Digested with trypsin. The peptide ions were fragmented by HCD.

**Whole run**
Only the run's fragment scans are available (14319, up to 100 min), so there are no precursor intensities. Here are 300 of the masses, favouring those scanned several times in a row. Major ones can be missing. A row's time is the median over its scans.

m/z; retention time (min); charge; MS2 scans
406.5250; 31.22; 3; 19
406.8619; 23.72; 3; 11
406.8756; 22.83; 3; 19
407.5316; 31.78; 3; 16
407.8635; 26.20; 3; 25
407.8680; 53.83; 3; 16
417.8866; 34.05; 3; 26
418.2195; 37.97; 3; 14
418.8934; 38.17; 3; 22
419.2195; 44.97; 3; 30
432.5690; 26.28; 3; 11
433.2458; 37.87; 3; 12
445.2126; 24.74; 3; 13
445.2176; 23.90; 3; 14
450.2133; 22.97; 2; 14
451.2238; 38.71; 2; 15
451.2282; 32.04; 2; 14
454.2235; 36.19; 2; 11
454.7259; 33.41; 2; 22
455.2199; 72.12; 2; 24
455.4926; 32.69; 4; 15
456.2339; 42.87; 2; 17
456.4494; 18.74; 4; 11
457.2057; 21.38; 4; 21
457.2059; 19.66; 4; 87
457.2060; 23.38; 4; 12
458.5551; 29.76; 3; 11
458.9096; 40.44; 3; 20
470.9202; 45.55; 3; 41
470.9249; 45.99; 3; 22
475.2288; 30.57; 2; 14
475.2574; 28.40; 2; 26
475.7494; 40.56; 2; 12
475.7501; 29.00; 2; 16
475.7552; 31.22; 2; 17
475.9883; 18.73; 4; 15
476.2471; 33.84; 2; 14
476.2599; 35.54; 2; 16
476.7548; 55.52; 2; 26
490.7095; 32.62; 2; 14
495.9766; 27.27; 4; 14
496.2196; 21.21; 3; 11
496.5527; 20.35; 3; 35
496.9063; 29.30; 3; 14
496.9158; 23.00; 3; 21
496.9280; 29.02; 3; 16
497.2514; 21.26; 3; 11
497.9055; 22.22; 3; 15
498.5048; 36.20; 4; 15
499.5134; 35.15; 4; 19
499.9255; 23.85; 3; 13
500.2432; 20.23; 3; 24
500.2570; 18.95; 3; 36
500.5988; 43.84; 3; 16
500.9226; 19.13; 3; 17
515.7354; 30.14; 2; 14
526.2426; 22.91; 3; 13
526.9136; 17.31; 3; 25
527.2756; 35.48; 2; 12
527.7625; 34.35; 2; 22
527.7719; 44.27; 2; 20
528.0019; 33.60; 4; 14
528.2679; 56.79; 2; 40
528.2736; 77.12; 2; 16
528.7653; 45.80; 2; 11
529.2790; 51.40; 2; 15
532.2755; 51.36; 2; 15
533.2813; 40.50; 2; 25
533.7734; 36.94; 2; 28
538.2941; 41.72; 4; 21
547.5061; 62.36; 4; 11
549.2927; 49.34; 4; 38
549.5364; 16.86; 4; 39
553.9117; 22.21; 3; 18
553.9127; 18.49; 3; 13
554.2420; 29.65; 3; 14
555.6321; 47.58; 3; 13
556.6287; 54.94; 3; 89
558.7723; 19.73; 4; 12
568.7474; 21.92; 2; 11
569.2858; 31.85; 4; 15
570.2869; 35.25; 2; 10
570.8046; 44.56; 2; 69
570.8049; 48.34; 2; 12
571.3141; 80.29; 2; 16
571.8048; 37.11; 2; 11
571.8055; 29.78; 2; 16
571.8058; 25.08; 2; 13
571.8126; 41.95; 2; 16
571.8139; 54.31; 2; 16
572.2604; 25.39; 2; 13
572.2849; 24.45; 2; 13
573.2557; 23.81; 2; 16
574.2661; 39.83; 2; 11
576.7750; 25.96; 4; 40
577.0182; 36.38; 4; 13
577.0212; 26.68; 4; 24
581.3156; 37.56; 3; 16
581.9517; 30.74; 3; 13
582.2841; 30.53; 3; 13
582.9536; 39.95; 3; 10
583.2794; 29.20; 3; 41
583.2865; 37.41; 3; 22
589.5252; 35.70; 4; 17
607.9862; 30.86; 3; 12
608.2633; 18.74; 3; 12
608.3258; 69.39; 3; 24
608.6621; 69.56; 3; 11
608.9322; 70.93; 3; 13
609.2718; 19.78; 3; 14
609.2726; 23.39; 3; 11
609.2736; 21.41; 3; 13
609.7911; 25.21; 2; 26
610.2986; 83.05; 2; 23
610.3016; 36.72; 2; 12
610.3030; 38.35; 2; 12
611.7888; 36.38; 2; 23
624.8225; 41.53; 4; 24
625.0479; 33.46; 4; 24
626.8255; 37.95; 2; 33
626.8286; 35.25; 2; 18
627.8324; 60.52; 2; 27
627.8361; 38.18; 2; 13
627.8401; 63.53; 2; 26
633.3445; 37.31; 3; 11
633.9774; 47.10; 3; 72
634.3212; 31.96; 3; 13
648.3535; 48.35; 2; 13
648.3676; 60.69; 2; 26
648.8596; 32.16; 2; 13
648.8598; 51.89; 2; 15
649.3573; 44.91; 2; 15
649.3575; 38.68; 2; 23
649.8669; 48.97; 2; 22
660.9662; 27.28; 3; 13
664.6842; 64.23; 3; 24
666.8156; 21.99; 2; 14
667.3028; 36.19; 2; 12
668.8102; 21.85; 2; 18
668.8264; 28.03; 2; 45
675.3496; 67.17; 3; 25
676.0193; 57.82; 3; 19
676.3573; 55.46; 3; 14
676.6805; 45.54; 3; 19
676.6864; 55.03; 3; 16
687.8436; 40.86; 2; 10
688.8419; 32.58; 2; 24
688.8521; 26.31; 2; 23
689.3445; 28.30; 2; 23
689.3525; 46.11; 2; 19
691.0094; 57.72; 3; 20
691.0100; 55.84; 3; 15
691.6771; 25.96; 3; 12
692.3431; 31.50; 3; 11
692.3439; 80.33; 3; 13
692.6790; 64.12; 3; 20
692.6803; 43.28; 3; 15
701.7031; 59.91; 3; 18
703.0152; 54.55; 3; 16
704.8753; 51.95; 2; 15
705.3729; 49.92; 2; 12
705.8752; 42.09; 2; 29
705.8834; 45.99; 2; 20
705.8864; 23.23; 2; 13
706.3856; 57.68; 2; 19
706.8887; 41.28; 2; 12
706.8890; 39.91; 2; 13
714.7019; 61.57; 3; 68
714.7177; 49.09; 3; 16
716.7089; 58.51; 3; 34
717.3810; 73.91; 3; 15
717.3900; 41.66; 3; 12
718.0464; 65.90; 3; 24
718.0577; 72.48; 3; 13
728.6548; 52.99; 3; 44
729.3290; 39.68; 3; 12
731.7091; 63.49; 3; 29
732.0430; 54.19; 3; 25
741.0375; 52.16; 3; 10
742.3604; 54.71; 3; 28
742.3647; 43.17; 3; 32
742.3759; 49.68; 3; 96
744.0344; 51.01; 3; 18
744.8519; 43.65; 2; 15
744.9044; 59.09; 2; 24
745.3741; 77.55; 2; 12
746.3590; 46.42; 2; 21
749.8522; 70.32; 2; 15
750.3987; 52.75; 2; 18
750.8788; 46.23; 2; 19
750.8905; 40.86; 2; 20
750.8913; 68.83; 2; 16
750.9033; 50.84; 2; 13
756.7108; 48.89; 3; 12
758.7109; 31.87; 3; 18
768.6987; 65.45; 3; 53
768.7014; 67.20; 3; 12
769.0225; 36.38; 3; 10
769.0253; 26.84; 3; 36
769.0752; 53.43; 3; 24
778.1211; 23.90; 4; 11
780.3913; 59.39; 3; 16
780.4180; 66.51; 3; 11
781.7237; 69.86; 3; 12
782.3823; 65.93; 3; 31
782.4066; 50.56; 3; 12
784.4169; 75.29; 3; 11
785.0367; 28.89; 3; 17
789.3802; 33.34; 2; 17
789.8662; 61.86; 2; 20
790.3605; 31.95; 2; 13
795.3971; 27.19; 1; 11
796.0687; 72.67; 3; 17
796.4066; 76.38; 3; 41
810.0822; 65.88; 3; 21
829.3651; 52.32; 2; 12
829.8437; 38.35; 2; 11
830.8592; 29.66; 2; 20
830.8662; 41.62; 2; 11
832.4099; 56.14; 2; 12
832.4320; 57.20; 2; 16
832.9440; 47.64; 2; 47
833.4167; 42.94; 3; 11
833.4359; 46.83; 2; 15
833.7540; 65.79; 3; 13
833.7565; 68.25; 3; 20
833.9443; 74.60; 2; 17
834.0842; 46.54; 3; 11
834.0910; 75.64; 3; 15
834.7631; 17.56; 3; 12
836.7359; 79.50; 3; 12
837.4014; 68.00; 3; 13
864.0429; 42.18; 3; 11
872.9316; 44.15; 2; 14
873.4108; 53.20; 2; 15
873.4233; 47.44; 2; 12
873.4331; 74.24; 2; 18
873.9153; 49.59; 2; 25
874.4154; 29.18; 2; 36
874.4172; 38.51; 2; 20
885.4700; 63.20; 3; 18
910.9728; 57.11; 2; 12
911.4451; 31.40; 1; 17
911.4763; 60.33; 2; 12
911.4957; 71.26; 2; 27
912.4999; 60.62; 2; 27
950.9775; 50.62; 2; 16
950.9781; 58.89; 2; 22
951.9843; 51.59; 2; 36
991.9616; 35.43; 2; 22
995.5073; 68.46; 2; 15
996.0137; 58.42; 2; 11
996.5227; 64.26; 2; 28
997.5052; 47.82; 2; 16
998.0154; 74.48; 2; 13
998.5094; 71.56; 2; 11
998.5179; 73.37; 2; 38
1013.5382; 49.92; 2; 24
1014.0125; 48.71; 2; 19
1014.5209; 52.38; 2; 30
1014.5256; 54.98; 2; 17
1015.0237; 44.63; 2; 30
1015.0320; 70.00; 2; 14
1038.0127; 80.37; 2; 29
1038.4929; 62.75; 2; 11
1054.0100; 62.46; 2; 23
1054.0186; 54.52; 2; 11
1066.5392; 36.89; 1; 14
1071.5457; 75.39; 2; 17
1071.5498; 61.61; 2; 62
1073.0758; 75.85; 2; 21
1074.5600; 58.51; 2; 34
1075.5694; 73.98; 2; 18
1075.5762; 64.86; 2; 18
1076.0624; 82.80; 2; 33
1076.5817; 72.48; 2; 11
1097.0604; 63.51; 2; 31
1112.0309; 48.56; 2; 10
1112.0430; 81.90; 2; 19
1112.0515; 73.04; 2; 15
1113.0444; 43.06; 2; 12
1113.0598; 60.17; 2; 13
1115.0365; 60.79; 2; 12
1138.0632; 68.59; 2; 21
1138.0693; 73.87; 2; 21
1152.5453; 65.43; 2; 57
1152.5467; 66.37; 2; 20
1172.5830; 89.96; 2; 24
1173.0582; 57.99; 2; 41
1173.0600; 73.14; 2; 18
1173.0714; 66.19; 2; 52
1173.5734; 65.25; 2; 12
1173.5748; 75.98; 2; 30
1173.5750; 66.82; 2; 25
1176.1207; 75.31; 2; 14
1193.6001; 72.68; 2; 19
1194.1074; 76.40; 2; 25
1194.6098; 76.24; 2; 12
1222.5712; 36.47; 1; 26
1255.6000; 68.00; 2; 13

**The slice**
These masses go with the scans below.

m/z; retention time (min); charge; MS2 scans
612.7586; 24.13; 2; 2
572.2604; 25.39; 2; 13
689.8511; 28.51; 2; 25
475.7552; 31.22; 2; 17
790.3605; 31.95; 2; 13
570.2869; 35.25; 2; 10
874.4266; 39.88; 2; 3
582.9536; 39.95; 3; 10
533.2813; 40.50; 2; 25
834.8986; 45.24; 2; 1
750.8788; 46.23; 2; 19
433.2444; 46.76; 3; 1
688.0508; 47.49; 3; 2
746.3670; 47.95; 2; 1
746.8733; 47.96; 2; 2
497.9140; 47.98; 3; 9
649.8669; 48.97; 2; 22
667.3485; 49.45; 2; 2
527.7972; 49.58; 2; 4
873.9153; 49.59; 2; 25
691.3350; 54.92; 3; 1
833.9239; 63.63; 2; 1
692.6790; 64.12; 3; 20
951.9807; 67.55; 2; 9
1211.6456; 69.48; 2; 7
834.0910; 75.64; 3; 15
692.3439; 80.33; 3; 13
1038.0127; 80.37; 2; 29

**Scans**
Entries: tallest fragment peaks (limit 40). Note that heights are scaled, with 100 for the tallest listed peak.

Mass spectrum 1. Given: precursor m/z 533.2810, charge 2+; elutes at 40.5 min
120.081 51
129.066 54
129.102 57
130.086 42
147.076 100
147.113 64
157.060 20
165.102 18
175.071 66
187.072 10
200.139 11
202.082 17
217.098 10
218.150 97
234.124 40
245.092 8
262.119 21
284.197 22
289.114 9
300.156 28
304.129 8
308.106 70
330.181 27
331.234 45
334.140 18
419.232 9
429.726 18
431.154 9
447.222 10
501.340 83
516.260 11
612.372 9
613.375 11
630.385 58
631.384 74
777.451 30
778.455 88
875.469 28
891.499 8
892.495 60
Fragment ions: 147.113 is y1 +K, 218.150 is y2 +A, 331.234 is y3 +I, 501.340 is y5 +GL, 630.385 is y6 +E, 777.451 is y7 +F, 891.499 is y8 +N, 175.071 is b2 +SS, 289.114 is b3 +N, 129.102 is y1-H2O, 130.086 is y1-NH3, 200.139 is y2-H2O, 612.372 is y6-H2O, 157.060 is b2-H2O, 147.076 is a2, 187.072 is internal-EG, 202.082 is internal-SN, 234.124 is internal-NF-CO, 262.119 is internal-NF, 284.197 is internal-GLI, 300.156 is internal-EGL, 334.140 is internal-FEG, 447.222 is internal-FEGL, 120.081 is imm. F
Peptide call: SSNFEGLIAK
Certainty: 0.99

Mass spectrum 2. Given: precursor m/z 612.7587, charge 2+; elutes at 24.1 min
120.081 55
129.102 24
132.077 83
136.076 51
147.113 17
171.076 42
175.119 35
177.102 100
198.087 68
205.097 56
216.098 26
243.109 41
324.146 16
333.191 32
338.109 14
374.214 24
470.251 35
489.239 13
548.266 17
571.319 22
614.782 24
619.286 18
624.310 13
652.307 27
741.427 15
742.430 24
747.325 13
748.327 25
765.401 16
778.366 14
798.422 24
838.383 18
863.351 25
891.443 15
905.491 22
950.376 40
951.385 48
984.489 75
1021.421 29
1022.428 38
Fragment ions: 175.119 is y1 +R, 374.214 is y3 +AQ, 489.239 is y4 +D, 747.325 is y6 +EE, 205.097 is b2 +GF, 177.102 is a2, 120.081 is imm. F
Peptide call: GFASDEEDAQR
Certainty: 0.99

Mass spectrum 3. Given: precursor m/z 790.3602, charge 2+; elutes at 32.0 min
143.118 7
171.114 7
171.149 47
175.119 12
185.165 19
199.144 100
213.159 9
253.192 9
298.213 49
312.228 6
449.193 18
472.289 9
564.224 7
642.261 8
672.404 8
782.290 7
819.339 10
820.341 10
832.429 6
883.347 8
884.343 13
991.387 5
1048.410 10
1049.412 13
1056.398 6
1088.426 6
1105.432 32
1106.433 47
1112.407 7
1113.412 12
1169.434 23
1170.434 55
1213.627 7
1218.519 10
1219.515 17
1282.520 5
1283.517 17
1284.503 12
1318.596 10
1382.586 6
Fragment ions: 175.119 is y1 +R, 449.193 is y3 +C[+57.0215]N, 564.224 is y4 +D, 782.290 is y6 +AM[+15.9949], 883.347 is y7 +T, 1112.407 is y10 +GGD, 1169.434 is y11 +G, 1282.520 is y12 +L, 199.144 is b2 +VV, 298.213 is b3 +V, 819.339 is y7-CH4SO, 991.387 is y9-CH4SO, 1048.410 is y10-CH4SO, 1105.432 is y11-CH4SO, 1218.519 is y12-CH4SO, 171.149 is a2, 143.118 is internal-LG-CO, 171.114 is internal-LG, 185.165 is internal-VL-CO, 213.159 is internal-VL, 312.228 is internal-VVL, 820.341 is y7-CH4SO isotope, 1049.412 is y10-CH4SO isotope
Peptide call: VVVLGGGDTAM[+15.9949]DC[+57.0215]NR
Certainty: 0.99

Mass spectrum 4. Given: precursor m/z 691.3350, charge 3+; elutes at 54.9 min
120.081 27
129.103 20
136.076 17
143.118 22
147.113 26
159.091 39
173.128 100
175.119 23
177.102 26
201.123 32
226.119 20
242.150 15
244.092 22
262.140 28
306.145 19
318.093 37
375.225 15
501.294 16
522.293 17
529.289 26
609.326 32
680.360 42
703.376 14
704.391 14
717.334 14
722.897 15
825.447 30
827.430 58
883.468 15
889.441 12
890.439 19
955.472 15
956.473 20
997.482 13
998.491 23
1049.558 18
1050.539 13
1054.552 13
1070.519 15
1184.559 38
Fragment ions: no assignments
Peptide call: unknown

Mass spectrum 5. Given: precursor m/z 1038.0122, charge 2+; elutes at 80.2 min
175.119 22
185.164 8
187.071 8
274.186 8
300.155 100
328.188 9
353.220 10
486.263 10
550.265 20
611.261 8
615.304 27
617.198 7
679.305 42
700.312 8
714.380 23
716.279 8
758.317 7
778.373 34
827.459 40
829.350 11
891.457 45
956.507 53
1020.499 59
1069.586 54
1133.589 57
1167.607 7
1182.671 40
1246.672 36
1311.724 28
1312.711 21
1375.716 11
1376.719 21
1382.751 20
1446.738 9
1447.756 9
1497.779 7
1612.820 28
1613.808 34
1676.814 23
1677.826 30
Fragment ions: 175.119 is y1 +R, 274.186 is y2 +V, 550.265 is y4 +M[+15.9949]E, 679.305 is y5 +E, 778.373 is y6 +V, 891.457 is y7 +L, 1020.499 is y8 +E, 1133.589 is y9 +L, 1246.672 is y10 +L, 1375.716 is y11 +E, 1446.738 is y12 +A, 1676.814 is y14 +DD, 187.071 is b2 +AD, 300.155 is b3 +L, 700.312 is b7, 829.350 is b8 +E, 486.263 is y4-CH4SO, 615.304 is y5-CH4SO, 714.380 is y6-CH4SO, 827.459 is y7-CH4SO, 956.507 is y8-CH4SO, 1069.586 is y9-CH4SO, 1182.671 is y10-CH4SO, 1382.751 is y12-CH4SO, 1497.779 is y13-CH4SO, 611.261 is b6-H2O, 328.188 is internal-DLV, 1677.826 is y14 isotope
Peptide call: ADLVDDAELLELVEM[+15.9949]EVR
Certainty: 0.99

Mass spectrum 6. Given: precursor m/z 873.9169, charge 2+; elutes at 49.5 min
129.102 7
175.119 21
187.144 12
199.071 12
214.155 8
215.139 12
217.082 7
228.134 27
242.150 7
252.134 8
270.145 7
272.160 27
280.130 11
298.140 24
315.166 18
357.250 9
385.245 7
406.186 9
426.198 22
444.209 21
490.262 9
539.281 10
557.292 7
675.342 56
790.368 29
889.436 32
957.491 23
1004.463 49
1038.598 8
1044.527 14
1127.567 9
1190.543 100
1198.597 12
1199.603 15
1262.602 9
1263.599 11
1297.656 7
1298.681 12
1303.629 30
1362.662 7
Fragment ions: 175.119 is y1 +R, 490.262 is y4 +SVE, 675.342 is y6 +GQ, 790.368 is y7 +N[+0.9840], 889.436 is y8 +V, 1004.463 is y9 +D, 1190.543 is y10 +W, 1303.629 is y11 +I, 217.082 is b2 +ES, 444.209 is b4 +VQ, 557.292 is b5 +I, 199.071 is b2-H2O, 298.140 is b3-H2O, 426.198 is b4-H2O, 539.281 is b5-H2O, 214.155 is internal-QI-CO, 228.134 is internal-VQ, 242.150 is internal-QI, 315.166 is internal-SVQ
Peptide call: ESVQIWDVN[+0.9840]GQSVER
Certainty: 0.99

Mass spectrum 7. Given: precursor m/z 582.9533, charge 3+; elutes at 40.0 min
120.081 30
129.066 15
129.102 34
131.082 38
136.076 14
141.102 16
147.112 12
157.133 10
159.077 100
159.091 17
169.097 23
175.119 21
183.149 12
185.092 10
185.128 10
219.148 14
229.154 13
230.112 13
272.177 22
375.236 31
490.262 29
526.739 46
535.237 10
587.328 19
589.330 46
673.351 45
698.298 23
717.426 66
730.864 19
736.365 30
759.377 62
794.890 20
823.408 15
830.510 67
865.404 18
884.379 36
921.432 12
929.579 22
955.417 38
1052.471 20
Fragment ions: 175.119 is y1 +R, 375.236 is y3 +LS, 490.262 is y4 +D, 589.330 is y5 +V, 717.426 is y6 +K, 830.510 is y7 +L, 929.579 is y8 +V, 587.328 is y10++ +DE, 673.351 is y12++ +GD, 730.864 is y13++ +D, 759.377 is y14++ +G, 794.890 is y15++ +A, 823.408 is y16++ +G, 159.077 is b2 +TG, 230.112 is b3 +A, 131.082 is a2, 129.066 is internal-GA
Peptide call: TGAGDGDDEVLKVDLSR
Certainty: 0.99

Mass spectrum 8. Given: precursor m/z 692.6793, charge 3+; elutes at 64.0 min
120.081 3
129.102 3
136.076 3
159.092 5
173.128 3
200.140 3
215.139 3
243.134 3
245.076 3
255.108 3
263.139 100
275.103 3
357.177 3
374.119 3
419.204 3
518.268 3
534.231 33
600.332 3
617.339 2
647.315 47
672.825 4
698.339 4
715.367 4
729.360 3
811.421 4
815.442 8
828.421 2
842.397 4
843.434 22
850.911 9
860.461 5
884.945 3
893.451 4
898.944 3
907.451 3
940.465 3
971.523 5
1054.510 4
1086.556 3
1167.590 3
Fragment ions: no assignments
Peptide call: unknown

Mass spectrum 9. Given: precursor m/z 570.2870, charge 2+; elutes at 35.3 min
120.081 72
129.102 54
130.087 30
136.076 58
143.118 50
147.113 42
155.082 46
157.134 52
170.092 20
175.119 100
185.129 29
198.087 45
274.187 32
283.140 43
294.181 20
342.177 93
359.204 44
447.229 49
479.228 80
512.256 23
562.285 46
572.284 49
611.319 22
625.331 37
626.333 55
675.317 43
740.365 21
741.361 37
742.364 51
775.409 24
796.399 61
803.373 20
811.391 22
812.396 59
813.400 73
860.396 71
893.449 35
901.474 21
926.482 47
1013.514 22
Fragment ions: 175.119 is y1 +R, 625.331 is y5, 740.365 is y6 +D, 811.391 is y7 +A, 198.087 is b2-H2O, 136.076 is imm. Y
Peptide call: QSIADSYSIR
Certainty: 0.90

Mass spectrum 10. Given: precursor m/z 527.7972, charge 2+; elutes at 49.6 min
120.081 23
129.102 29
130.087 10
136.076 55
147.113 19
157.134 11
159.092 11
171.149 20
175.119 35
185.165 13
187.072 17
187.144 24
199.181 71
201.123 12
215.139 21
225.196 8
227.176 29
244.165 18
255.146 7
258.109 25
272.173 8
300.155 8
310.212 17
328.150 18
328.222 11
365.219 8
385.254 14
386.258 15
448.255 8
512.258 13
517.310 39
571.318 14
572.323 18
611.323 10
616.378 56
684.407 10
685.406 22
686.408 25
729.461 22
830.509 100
Fragment ions: 175.119 is y1 +R, 272.173 is y2 +P, 385.254 is y3 +L, 571.318 is y5 +AD, 684.407 is y6 +L, 187.072 is b2 +AD, 258.109 is b3 +A, 255.146 is y2-NH3
Peptide call: ADALLADLPR
Certainty: 0.90

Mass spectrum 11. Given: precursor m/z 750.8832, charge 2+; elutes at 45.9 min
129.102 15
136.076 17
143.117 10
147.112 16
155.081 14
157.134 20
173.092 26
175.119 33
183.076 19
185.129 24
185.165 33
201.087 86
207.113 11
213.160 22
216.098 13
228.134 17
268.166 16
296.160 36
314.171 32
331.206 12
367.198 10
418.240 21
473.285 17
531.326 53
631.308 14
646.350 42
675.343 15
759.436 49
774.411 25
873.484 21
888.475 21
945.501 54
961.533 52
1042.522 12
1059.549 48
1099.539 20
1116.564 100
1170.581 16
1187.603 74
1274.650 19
Fragment ions: 175.119 is y1 +R, 331.206 is y3 +GV, 418.240 is y4 +S, 531.326 is y5 +L, 646.350 is y6 +D, 759.436 is y7 +L, 888.475 is y8 +E, 945.501 is y9 +G, 1059.549 is y10 +N, 1116.564 is y11 +G, 1187.603 is y12 +A, 201.087 is b2 +EA, 314.171 is b3 +L, 1042.522 is y10-NH3, 1099.539 is y11-NH3, 183.076 is b2-H2O, 296.160 is b3-H2O, 367.198 is b4-H2O, 173.092 is a2, 157.134 is internal-AL-CO, 185.129 is internal-AL
Peptide call: EALAGNGELDLSGVR
Certainty: 0.99
Probable co-eluting peptide: VQSQWVVSDGQLR [z=2] - 228.134 is b2, 473.285 is y4, 675.343 is y6, 774.411 is y7, 873.484 is y8, 1274.650 is y11

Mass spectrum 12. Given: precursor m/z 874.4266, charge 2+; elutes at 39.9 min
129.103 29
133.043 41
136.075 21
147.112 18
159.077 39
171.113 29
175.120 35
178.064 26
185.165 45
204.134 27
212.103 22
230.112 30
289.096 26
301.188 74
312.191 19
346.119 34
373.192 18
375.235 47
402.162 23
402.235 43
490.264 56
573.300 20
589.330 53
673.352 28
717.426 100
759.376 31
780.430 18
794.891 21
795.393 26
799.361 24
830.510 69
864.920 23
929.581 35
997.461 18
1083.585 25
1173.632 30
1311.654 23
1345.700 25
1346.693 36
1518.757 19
Fragment ions: 175.120 is y1 +R, 375.235 is y3 +LS, 490.264 is y4 +D, 589.330 is y5 +V, 717.426 is y6 +K, 830.510 is y7 +L, 929.581 is y8 +V, 1173.632 is y10 +DE, 1345.700 is y12 +GD, 673.352 is y12++, 759.376 is y14++ +GD, 794.891 is y15++ +A, 159.077 is b2 +TG, 230.112 is b3 +A, 402.162 is b5 +GD, 212.103 is b3-H2O, 864.920 is parent-H2O++, 795.393 is y15++ isotope, 1346.693 is y12 isotope
Peptide call: TGAGDGDDEVLKVDLSR at M+1
Certainty: 0.99

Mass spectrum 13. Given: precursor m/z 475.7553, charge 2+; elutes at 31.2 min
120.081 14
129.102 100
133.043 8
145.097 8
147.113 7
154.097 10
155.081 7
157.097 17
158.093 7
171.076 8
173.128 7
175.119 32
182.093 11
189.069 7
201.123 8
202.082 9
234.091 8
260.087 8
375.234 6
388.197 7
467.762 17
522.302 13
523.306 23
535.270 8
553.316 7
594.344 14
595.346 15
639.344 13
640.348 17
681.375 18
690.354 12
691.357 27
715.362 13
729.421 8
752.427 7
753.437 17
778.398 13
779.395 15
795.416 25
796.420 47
Fragment ions: 175.119 is y1 +R, 375.234 is y3 +TV, 522.302 is y4 +F, 157.097 is b2 +GV, 158.093 is y1-NH3, 129.102 is a2, 120.081 is imm. F
Peptide call: GVNSAFTVR
Certainty: 0.99

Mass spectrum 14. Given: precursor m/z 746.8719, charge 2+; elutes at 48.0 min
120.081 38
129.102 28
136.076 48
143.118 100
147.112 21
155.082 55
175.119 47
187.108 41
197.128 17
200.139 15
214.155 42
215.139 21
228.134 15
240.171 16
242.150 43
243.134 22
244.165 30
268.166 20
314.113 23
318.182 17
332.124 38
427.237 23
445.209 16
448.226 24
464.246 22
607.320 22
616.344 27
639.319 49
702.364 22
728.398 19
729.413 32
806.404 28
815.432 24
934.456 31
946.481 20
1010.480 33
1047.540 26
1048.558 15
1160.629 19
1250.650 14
Fragment ions: 147.112 is y1 +K, 244.165 is y2 +P, 1010.480 is y8, 639.319 is y11++ +PGI, 129.102 is y1-H2O, 946.481 is y8-CH4SO, 607.320 is y11-CH4SO++, 464.246 is b5-H2O, 187.108 is a2, 268.166 is internal-PGI, 120.081 is imm. F
Peptide call: DVPGISFTHFM[+15.9949]PK at M+1
Certainty: 0.55

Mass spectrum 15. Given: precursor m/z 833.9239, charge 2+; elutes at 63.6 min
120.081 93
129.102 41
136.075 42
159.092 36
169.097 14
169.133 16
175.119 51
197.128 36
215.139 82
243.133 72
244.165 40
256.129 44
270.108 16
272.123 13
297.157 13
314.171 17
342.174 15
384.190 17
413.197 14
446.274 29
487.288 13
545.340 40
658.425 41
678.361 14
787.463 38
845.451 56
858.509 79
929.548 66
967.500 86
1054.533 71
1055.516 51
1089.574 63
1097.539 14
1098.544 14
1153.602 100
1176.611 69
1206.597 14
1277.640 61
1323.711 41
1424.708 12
Fragment ions: 175.119 is y1 +R, 446.274 is y4 +GTL, 545.340 is y5 +V, 658.425 is y6 +I, 787.463 is y7 +E, 858.509 is y8 +A, 929.548 is y9 +A, 1089.574 is y10 +C[+57.0215], 1176.611 is y11 +S, 1277.640 is y12 +T, 1424.708 is y13 +F, 243.133 is b2 +EL, 215.139 is a2, 272.123 is internal-AAE, 314.171 is internal-AEI, 120.081 is imm. F
Peptide call: ELFTSC[+57.0215]AAEIVGTLR
Certainty: 0.99

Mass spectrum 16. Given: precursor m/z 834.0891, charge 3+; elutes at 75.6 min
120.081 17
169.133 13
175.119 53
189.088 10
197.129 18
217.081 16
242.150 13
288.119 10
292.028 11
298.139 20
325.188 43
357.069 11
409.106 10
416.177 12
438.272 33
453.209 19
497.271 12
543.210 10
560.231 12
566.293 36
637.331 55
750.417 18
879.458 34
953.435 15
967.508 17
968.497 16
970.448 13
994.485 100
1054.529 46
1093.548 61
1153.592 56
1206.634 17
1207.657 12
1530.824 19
Fragment ions: 175.119 is y1 +R, 453.209 is y3 +YD, 566.293 is y4 +L, 637.331 is y5 +A, 750.417 is y6 +L, 879.458 is y7 +E, 994.485 is y8 +D, 1093.548 is y9 +V, 1206.634 is y10 +L, 1530.824 is y13 +PVQ, 217.081 is b2 +SE, 288.119 is b3 +A, 560.231 is b6 +SAN, 970.448 is b10, 543.210 is b6-NH3, 189.088 is a2, 169.133 is internal-PV-CO, 197.129 is internal-PV, 242.150 is internal-QL, 298.139 is internal-PEA, 325.188 is internal-PVQ, 438.272 is internal-LPVQ
Peptide call: SEASANPEALPVQLVDELALYDR
Certainty: 0.99

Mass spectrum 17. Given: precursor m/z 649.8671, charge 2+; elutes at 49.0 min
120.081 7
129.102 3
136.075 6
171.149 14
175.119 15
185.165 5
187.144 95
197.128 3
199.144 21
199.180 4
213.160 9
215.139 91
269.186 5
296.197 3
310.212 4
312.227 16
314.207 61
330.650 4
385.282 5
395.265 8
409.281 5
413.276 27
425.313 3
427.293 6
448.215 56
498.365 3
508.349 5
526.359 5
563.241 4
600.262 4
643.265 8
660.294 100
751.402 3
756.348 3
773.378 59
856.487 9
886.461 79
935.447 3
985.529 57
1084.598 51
Fragment ions: 175.119 is y1 +R, 448.215 is y4 +SGE, 563.241 is y5 +D, 660.294 is y6 +P, 330.650 is y6++, 773.378 is y7 +L, 886.461 is y8 +I, 985.529 is y9 +V, 1084.598 is y10 +V, 215.139 is b2 +TI, 314.207 is b3 +V, 413.276 is b4 +V, 526.359 is b5 +I, 643.265 is y6-NH3, 756.348 is y7-NH3, 197.128 is b2-H2O, 296.197 is b3-H2O, 395.265 is b4-H2O, 508.349 is b5-H2O, 187.144 is a2, 385.282 is a4, 498.365 is a5, 171.149 is internal-VV-CO, 185.165 is internal-IV-CO, 199.144 is internal-VV, 213.160 is internal-IV, 312.227 is internal-IVV, 425.313 is internal-IVVI
Peptide call: TIVVILPDSGER
Certainty: 0.50
Other candidates: TLVVILPDSGER, probability 0.50
Leucine and isoleucine cannot be told apart here.

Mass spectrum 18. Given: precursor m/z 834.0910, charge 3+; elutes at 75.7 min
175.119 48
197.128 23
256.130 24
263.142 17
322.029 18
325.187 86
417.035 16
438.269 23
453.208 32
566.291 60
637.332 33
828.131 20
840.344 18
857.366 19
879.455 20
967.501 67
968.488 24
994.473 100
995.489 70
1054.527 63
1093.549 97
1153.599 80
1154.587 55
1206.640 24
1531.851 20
The same precursor as scan 16 and at about the same time. The peaks in common include that scan's y1, y3, y4, y5, y7, y8, y9 and y10.
Fragment ions: 175.119 is y1 +R, 453.208 is y3 +YD, 566.291 is y4 +L, 637.332 is y5 +A, 879.455 is y7 +EL, 994.473 is y8 +D, 1093.549 is y9 +V, 1206.640 is y10 +L, 857.366 is b9, 840.344 is b9-NH3, 197.128 is internal-PV, 325.187 is internal-PVQ, 438.269 is internal-LPVQ
Peptide call: SEASANPEALPVQLVDELALYDR
Certainty: 0.90

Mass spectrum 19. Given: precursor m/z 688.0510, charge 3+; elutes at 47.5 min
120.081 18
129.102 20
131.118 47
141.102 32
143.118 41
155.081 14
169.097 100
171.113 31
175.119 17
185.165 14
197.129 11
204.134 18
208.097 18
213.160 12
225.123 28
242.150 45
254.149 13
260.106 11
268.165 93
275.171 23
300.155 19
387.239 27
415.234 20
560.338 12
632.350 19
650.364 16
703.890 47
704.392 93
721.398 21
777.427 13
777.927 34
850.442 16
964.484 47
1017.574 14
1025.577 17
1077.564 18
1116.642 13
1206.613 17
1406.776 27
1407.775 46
Fragment ions: 204.134 is y2 +GK, 275.171 is y3 +A, 560.338 is y6 +ATI, 1025.577 is y11, 1406.776 is y15, 703.890 is y15++, 777.427 is y16++ +F, 242.150 is b2 +LQ, 129.102 is y1-H2O, 225.123 is b2-NH3, 1077.564 is b11-NH3, 254.149 is internal-PGV, 268.165 is internal-PAV, 415.234 is internal-PAVF, 120.081 is imm. F
Peptide call: LQPAVFPGVQGSAHLATIAGK
Certainty: 0.90

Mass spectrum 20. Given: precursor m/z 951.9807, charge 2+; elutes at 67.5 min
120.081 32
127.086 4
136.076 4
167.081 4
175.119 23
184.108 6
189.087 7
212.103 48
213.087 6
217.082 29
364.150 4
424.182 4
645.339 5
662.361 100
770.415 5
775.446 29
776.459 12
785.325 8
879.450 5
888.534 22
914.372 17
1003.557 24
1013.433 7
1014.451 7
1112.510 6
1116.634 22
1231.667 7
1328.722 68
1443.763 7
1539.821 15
Fragment ions: 175.119 is y1 +R, 662.361 is y6, 775.446 is y7 +L, 888.534 is y8 +L, 1003.557 is y9 +D, 1116.634 is y10 +L, 1231.667 is y11 +D, 1328.722 is y12 +P, 1539.821 is y14 +PN, 770.415 is y14++, 217.082 is b2 +SE, 364.150 is b3 +F, 645.339 is y6-NH3, 189.087 is a2, 184.108 is internal-PN-CO, 212.103 is internal-PN, 213.087 is internal-PD, 424.182 is internal-PNPD, 120.081 is imm. F
Peptide call: SEFPNPDLDLLPGSFVR
Certainty: 0.99

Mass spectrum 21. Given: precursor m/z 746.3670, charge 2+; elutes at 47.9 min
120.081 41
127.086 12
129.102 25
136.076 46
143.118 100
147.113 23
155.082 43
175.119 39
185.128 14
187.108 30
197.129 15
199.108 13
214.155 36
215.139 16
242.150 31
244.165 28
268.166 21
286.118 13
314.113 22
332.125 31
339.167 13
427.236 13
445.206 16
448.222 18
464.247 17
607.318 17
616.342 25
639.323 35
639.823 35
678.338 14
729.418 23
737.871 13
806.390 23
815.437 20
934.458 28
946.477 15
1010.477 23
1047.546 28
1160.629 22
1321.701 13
Fragment ions: 147.113 is y1 +K, 244.165 is y2 +P, 1010.477 is y8, 639.323 is y11++ +PGI, 129.102 is y1-H2O, 946.477 is y8-CH4SO, 607.318 is y11-CH4SO++, 464.247 is b5-H2O, 187.108 is a2, 120.081 is imm. F, 639.823 is y11++ isotope
Peptide call: DVPGISFTHFM[+15.9949]PK
Certainty: 0.90

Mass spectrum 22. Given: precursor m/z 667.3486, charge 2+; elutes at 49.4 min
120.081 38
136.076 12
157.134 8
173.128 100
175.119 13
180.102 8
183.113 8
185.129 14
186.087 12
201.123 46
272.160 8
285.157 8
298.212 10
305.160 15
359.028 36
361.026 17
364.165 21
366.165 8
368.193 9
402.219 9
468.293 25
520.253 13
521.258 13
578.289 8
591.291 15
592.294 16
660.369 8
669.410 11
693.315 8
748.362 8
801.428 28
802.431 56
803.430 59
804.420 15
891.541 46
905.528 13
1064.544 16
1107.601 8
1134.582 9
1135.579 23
Fragment ions: 364.165 is y3 +C[+57.0215]GK, 520.253 is y5 +GV, 591.291 is y6 +A, 801.428 is y8 +PL, 201.123 is b2 +SI, 272.160 is b3 +A, 183.113 is b2-H2O, 368.193 is b5-H2O, 173.128 is a2, 186.087 is internal-AGG, 120.081 is imm. F
Peptide call: SIAGGFPLAGVC[+57.0215]GK
Certainty: 0.90

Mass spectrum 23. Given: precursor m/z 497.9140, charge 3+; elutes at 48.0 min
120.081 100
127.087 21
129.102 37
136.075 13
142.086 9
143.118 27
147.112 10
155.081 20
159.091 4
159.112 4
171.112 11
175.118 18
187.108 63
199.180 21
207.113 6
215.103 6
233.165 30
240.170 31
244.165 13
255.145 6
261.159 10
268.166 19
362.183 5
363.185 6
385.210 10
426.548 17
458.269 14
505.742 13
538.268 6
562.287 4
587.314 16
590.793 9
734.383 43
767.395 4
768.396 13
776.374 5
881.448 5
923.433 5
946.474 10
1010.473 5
Same neutral mass as scan 21, in a different charge state and at about the same time. The peaks in common include scan 21's y1, y2 and y8.
Fragment ions: 147.112 is y1 +K, 244.165 is y2 +P, 538.268 is y4 +FM[+15.9949], 776.374 is y6 +TH, 923.433 is y7 +F, 1010.473 is y8 +S, 505.742 is y8++, 562.287 is y9++ +I, 590.793 is y10++ +G, 426.548 is y11+++ +P, 215.103 is b2 +DV, 129.102 is y1-H2O, 946.474 is y8-CH4SO, 187.108 is a2, 268.166 is internal-PGI, 120.081 is imm. F
Peptide call: DVPGISFTHFM[+15.9949]PK
Certainty: 0.99

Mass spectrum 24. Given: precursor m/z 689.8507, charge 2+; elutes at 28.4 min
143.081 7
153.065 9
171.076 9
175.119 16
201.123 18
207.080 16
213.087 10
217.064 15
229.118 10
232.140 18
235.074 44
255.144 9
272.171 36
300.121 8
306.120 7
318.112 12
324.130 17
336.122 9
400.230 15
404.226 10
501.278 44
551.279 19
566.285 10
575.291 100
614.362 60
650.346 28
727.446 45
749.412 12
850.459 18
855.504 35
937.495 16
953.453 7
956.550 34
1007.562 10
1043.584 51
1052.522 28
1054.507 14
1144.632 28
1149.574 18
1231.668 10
Fragment ions: 175.119 is y1 +R, 272.171 is y2 +P, 400.230 is y3 +Q, 501.278 is y4 +T, 614.362 is y5 +I, 727.446 is y6 +I, 855.504 is y7 +Q, 956.550 is y8 +T, 1043.584 is y9 +S, 1144.632 is y10 +T, 1231.668 is y11 +S, 235.074 is b2 +M[+15.9949]S, 336.122 is b3 +T, 255.144 is y2-NH3, 171.076 is b2-CH4SO, 217.064 is b2-H2O, 318.112 is b3-H2O, 207.080 is a2
Peptide call: M[+15.9949]STSTQIITQPR
Certainty: 0.99

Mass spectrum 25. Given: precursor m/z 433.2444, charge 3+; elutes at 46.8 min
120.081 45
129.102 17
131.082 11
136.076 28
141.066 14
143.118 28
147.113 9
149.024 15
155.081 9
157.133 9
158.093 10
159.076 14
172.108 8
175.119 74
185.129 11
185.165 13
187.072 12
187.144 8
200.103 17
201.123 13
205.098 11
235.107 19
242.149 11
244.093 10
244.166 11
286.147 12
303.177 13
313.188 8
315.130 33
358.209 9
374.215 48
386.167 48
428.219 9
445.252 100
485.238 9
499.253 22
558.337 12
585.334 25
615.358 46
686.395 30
Fragment ions: 175.119 is y1 +R, 303.177 is y2 +Q, 374.215 is y3 +A, 445.252 is y4 +A, 558.337 is y5 +L, 615.358 is y6 +G, 686.395 is y7 +A, 187.072 is b2 +AD, 315.130 is b3 +Q, 386.167 is b4 +A, 499.253 is b5 +L, 158.093 is y1-NH3, 159.076 is a2, 157.133 is internal-AL-CO, 172.108 is internal-QA-CO, 185.129 is internal-AL, 200.103 is internal-QA, 242.149 is internal-LAG, 244.093 is internal-DQ, 313.188 is internal-QAL
Peptide call: ADQALLAGLAAQR
Certainty: 0.99

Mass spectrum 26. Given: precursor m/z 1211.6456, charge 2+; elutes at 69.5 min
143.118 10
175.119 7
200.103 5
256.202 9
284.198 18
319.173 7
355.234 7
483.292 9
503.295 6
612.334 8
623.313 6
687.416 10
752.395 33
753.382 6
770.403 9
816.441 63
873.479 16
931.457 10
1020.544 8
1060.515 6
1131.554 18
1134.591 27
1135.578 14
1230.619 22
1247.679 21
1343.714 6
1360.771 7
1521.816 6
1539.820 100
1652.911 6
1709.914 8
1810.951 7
Fragment ions: 175.119 is y1 +R, 816.441 is y7, 931.457 is y8 +D, 1060.515 is y9 +E, 1131.554 is y10 +A, 1230.619 is y11 +V, 1343.714 is y12 +I, 1539.820 is y14 +PV, 1652.911 is y15 +L, 1709.914 is y16 +G, 1810.951 is y17 +T, 284.198 is b2 +[+57.0215]-LL, 355.234 is b3 +A, 483.292 is b4 +Q, 612.334 is b5 +E, 770.403 is b7 +TG, 1521.816 is y14-H2O, 752.395 is b7-H2O, 753.382 is b7-NH3, 143.118 is a1, 256.202 is a2, 200.103 is internal-AQ
Peptide call: [+57.0215]-LLAQETGLPVIVAEDPLTC[+57.0215]VAR
Certainty: 0.70

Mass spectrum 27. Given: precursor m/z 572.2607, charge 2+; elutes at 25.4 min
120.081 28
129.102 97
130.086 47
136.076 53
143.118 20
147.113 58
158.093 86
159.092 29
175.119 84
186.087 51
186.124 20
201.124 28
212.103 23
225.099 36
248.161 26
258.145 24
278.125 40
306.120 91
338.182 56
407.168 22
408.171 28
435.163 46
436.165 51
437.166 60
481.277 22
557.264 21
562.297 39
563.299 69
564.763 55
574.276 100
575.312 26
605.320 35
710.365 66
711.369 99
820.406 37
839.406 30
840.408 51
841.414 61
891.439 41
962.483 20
Fragment ions: 175.119 is y1 +R, 562.297 is y6, 306.120 is b3 +[-17.0265]-QGH, 435.163 is b4 +E, 158.093 is y1-NH3, 820.406 is y8-H2O, 278.125 is a3, 407.168 is a4, 120.081 is imm. F
Peptide call: [-17.0265]-QGHEFGATTGR
Certainty: 0.90

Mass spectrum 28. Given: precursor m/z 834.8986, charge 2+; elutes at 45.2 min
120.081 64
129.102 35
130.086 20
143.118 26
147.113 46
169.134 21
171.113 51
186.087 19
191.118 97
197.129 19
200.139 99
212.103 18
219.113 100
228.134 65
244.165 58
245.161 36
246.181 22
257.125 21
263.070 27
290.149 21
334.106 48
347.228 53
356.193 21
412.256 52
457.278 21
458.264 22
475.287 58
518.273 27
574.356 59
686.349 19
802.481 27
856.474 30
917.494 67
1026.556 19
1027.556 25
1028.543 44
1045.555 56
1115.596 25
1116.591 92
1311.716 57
Fragment ions: 147.113 is y1 +K, 246.181 is y2 +V, 347.228 is y3 +T, 475.287 is y4 +Q, 574.356 is y5 +V, 917.494 is y8 +DDI, 1045.555 is y9 +Q, 1116.591 is y10 +A, 219.113 is b2 +AF, 290.149 is b3 +A, 129.102 is y1-H2O, 130.086 is y1-NH3, 457.278 is y4-H2O, 458.264 is y4-NH3, 191.118 is a2, 200.139 is internal-VQ-CO, 228.134 is internal-VQ, 263.070 is internal-DM[+15.9949], 334.106 is internal-ADM[+15.9949], 120.081 is imm. F
Peptide call: AFADM[+15.9949]AQDDIVQTVK at M+1
Certainty: 0.99

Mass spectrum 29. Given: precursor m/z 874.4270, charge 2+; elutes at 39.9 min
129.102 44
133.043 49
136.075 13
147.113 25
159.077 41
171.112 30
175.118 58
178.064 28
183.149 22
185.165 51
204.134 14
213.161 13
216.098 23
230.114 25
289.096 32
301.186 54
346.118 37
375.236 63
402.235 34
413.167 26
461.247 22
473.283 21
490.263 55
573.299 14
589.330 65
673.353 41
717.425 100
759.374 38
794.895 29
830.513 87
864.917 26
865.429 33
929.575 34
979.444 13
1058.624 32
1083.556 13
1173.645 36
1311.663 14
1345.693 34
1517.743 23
Fragment ions: 175.118 is y1 +R, 375.236 is y3 +LS, 490.263 is y4 +D, 589.330 is y5 +V, 717.425 is y6 +K, 830.513 is y7 +L, 929.575 is y8 +V, 1058.624 is y9 +E, 1173.645 is y10 +D, 1345.693 is y12 +GD, 673.353 is y12++, 1517.743 is y14 +GD, 759.374 is y14++, 794.895 is y15++ +A, 159.077 is b2 +TG, 230.114 is b3 +A, 864.917 is parent-H2O++, 185.165 is internal-VL-CO, 213.161 is internal-VL
Peptide call: TGAGDGDDEVLKVDLSR at M+1
Certainty: 0.99

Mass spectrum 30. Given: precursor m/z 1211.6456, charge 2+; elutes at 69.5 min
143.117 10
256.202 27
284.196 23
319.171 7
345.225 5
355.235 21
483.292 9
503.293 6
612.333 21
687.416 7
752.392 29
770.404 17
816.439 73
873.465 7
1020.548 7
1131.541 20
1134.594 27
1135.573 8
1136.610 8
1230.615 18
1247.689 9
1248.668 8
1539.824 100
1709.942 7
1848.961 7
Fragment ions: 345.225 is y3 +VAR, 816.439 is y7, 1131.541 is y10 +AED, 1230.615 is y11 +V, 1539.824 is y14 +PVI, 1709.942 is y16 +GL, 284.196 is b2 +[+57.0215]-LL, 355.235 is b3 +A, 483.292 is b4 +Q, 612.333 is b5 +E, 770.404 is b7 +TG, 752.392 is b7-H2O, 143.117 is a1, 256.202 is a2
Peptide call: [+57.0215]-LLAQETGLPVIVAEDPLTC[+57.0215]VAR
Certainty: 0.75

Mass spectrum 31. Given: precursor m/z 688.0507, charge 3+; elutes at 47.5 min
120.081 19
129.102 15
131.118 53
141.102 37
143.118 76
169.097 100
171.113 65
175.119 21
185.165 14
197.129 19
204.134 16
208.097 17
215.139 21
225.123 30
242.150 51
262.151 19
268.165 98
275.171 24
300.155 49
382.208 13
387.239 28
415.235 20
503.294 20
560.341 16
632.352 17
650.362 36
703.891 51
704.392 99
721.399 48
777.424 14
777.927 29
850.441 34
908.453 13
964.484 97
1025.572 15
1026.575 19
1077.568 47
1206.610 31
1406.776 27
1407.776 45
The same precursor as scan 19 and at about the same time. Shared peaks include that scan's b2, y2, y3, y6, y11, y15, y15++ and y16++.
Fragment ions: 204.134 is y2 +GK, 275.171 is y3 +A, 560.341 is y6 +ATI, 1025.572 is y11, 1406.776 is y15, 703.891 is y15++, 777.424 is y16++ +F, 650.362 is y20+++, 242.150 is b2 +LQ, 129.102 is y1-H2O, 225.123 is b2-NH3, 1077.568 is b11-NH3, 268.165 is internal-PAV, 382.208 is internal-PGVQ, 415.235 is internal-PAVF, 120.081 is imm. F, 1026.575 is y11 isotope, 1407.776 is y15 isotope
Peptide call: LQPAVFPGVQGSAHLATIAGK
Certainty: 0.90

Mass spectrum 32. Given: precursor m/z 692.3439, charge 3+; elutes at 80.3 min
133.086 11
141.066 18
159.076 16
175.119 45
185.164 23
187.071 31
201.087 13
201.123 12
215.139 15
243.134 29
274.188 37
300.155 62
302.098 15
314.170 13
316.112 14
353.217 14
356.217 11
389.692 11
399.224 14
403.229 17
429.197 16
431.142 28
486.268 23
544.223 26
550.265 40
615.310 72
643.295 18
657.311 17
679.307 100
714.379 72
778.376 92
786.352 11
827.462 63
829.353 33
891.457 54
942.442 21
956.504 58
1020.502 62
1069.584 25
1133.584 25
The same neutral mass as scan 5, in a different charge state and at about the same time. Shared peaks include that scan's y1, y2, y4, y5, y6, y7, y8 and y9.
Fragment ions: 175.119 is y1 +R, 274.188 is y2 +V, 403.229 is y3 +E, 550.265 is y4 +M[+15.9949], 679.307 is y5 +E, 778.376 is y6 +V, 389.692 is y6++, 891.457 is y7 +L, 1020.502 is y8 +E, 1133.584 is y9 +L, 187.071 is b2 +AD, 300.155 is b3 +L, 399.224 is b4 +V, 829.353 is b8, 942.442 is b9 +L, 486.268 is y4-CH4SO, 615.310 is y5-CH4SO, 714.379 is y6-CH4SO, 827.462 is y7-CH4SO, 956.504 is y8-CH4SO, 1069.584 is y9-CH4SO, 159.076 is a2, 201.087 is internal-AE, 215.139 is internal-EL-CO, 243.134 is internal-EL, 302.098 is internal-DDA, 314.170 is internal-AEL, 316.112 is internal-DAE, 356.217 is internal-ELL, 429.197 is internal-DAEL, 431.142 is internal-DDAE
Peptide call: ADLVDDAELLELVEM[+15.9949]EVR
Certainty: 0.99

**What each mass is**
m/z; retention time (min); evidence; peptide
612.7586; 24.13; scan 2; GFASDEEDAQR
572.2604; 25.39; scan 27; [-17.0265]-QGHEFGATTGR
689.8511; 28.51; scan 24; M[+15.9949]STSTQIITQPR
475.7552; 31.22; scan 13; GVNSAFTVR
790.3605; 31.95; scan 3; VVVLGGGDTAM[+15.9949]DC[+57.0215]NR
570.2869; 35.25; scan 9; QSIADSYSIR
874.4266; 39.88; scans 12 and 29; TGAGDGDDEVLKVDLSR at M+1
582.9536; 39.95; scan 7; TGAGDGDDEVLKVDLSR
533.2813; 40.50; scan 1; SSNFEGLIAK
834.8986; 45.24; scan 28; AFADM[+15.9949]AQDDIVQTVK at M+1
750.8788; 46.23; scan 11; EALAGNGELDLSGVR
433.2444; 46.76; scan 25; ADQALLAGLAAQR
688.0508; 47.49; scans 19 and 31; LQPAVFPGVQGSAHLATIAGK
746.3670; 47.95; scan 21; DVPGISFTHFM[+15.9949]PK
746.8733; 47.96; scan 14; DVPGISFTHFM[+15.9949]PK at M+1 (uncertain)
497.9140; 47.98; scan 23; DVPGISFTHFM[+15.9949]PK
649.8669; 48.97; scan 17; TIVVILPDSGER (I or L uncertain)
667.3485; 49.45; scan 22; SIAGGFPLAGVC[+57.0215]GK
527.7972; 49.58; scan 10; ADALLADLPR
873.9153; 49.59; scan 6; ESVQIWDVN[+0.9840]GQSVER
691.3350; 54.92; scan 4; no label
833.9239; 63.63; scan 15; ELFTSC[+57.0215]AAEIVGTLR
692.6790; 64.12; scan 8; no label
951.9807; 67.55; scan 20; SEFPNPDLDLLPGSFVR
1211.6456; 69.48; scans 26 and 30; [+57.0215]-LLAQETGLPVIVAEDPLTC[+57.0215]VAR (uncertain)
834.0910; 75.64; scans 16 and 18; SEASANPEALPVQLVDELALYDR
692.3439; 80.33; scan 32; ADLVDDAELLELVEM[+15.9949]EVR
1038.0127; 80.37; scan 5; ADLVDDAELLELVEM[+15.9949]EVR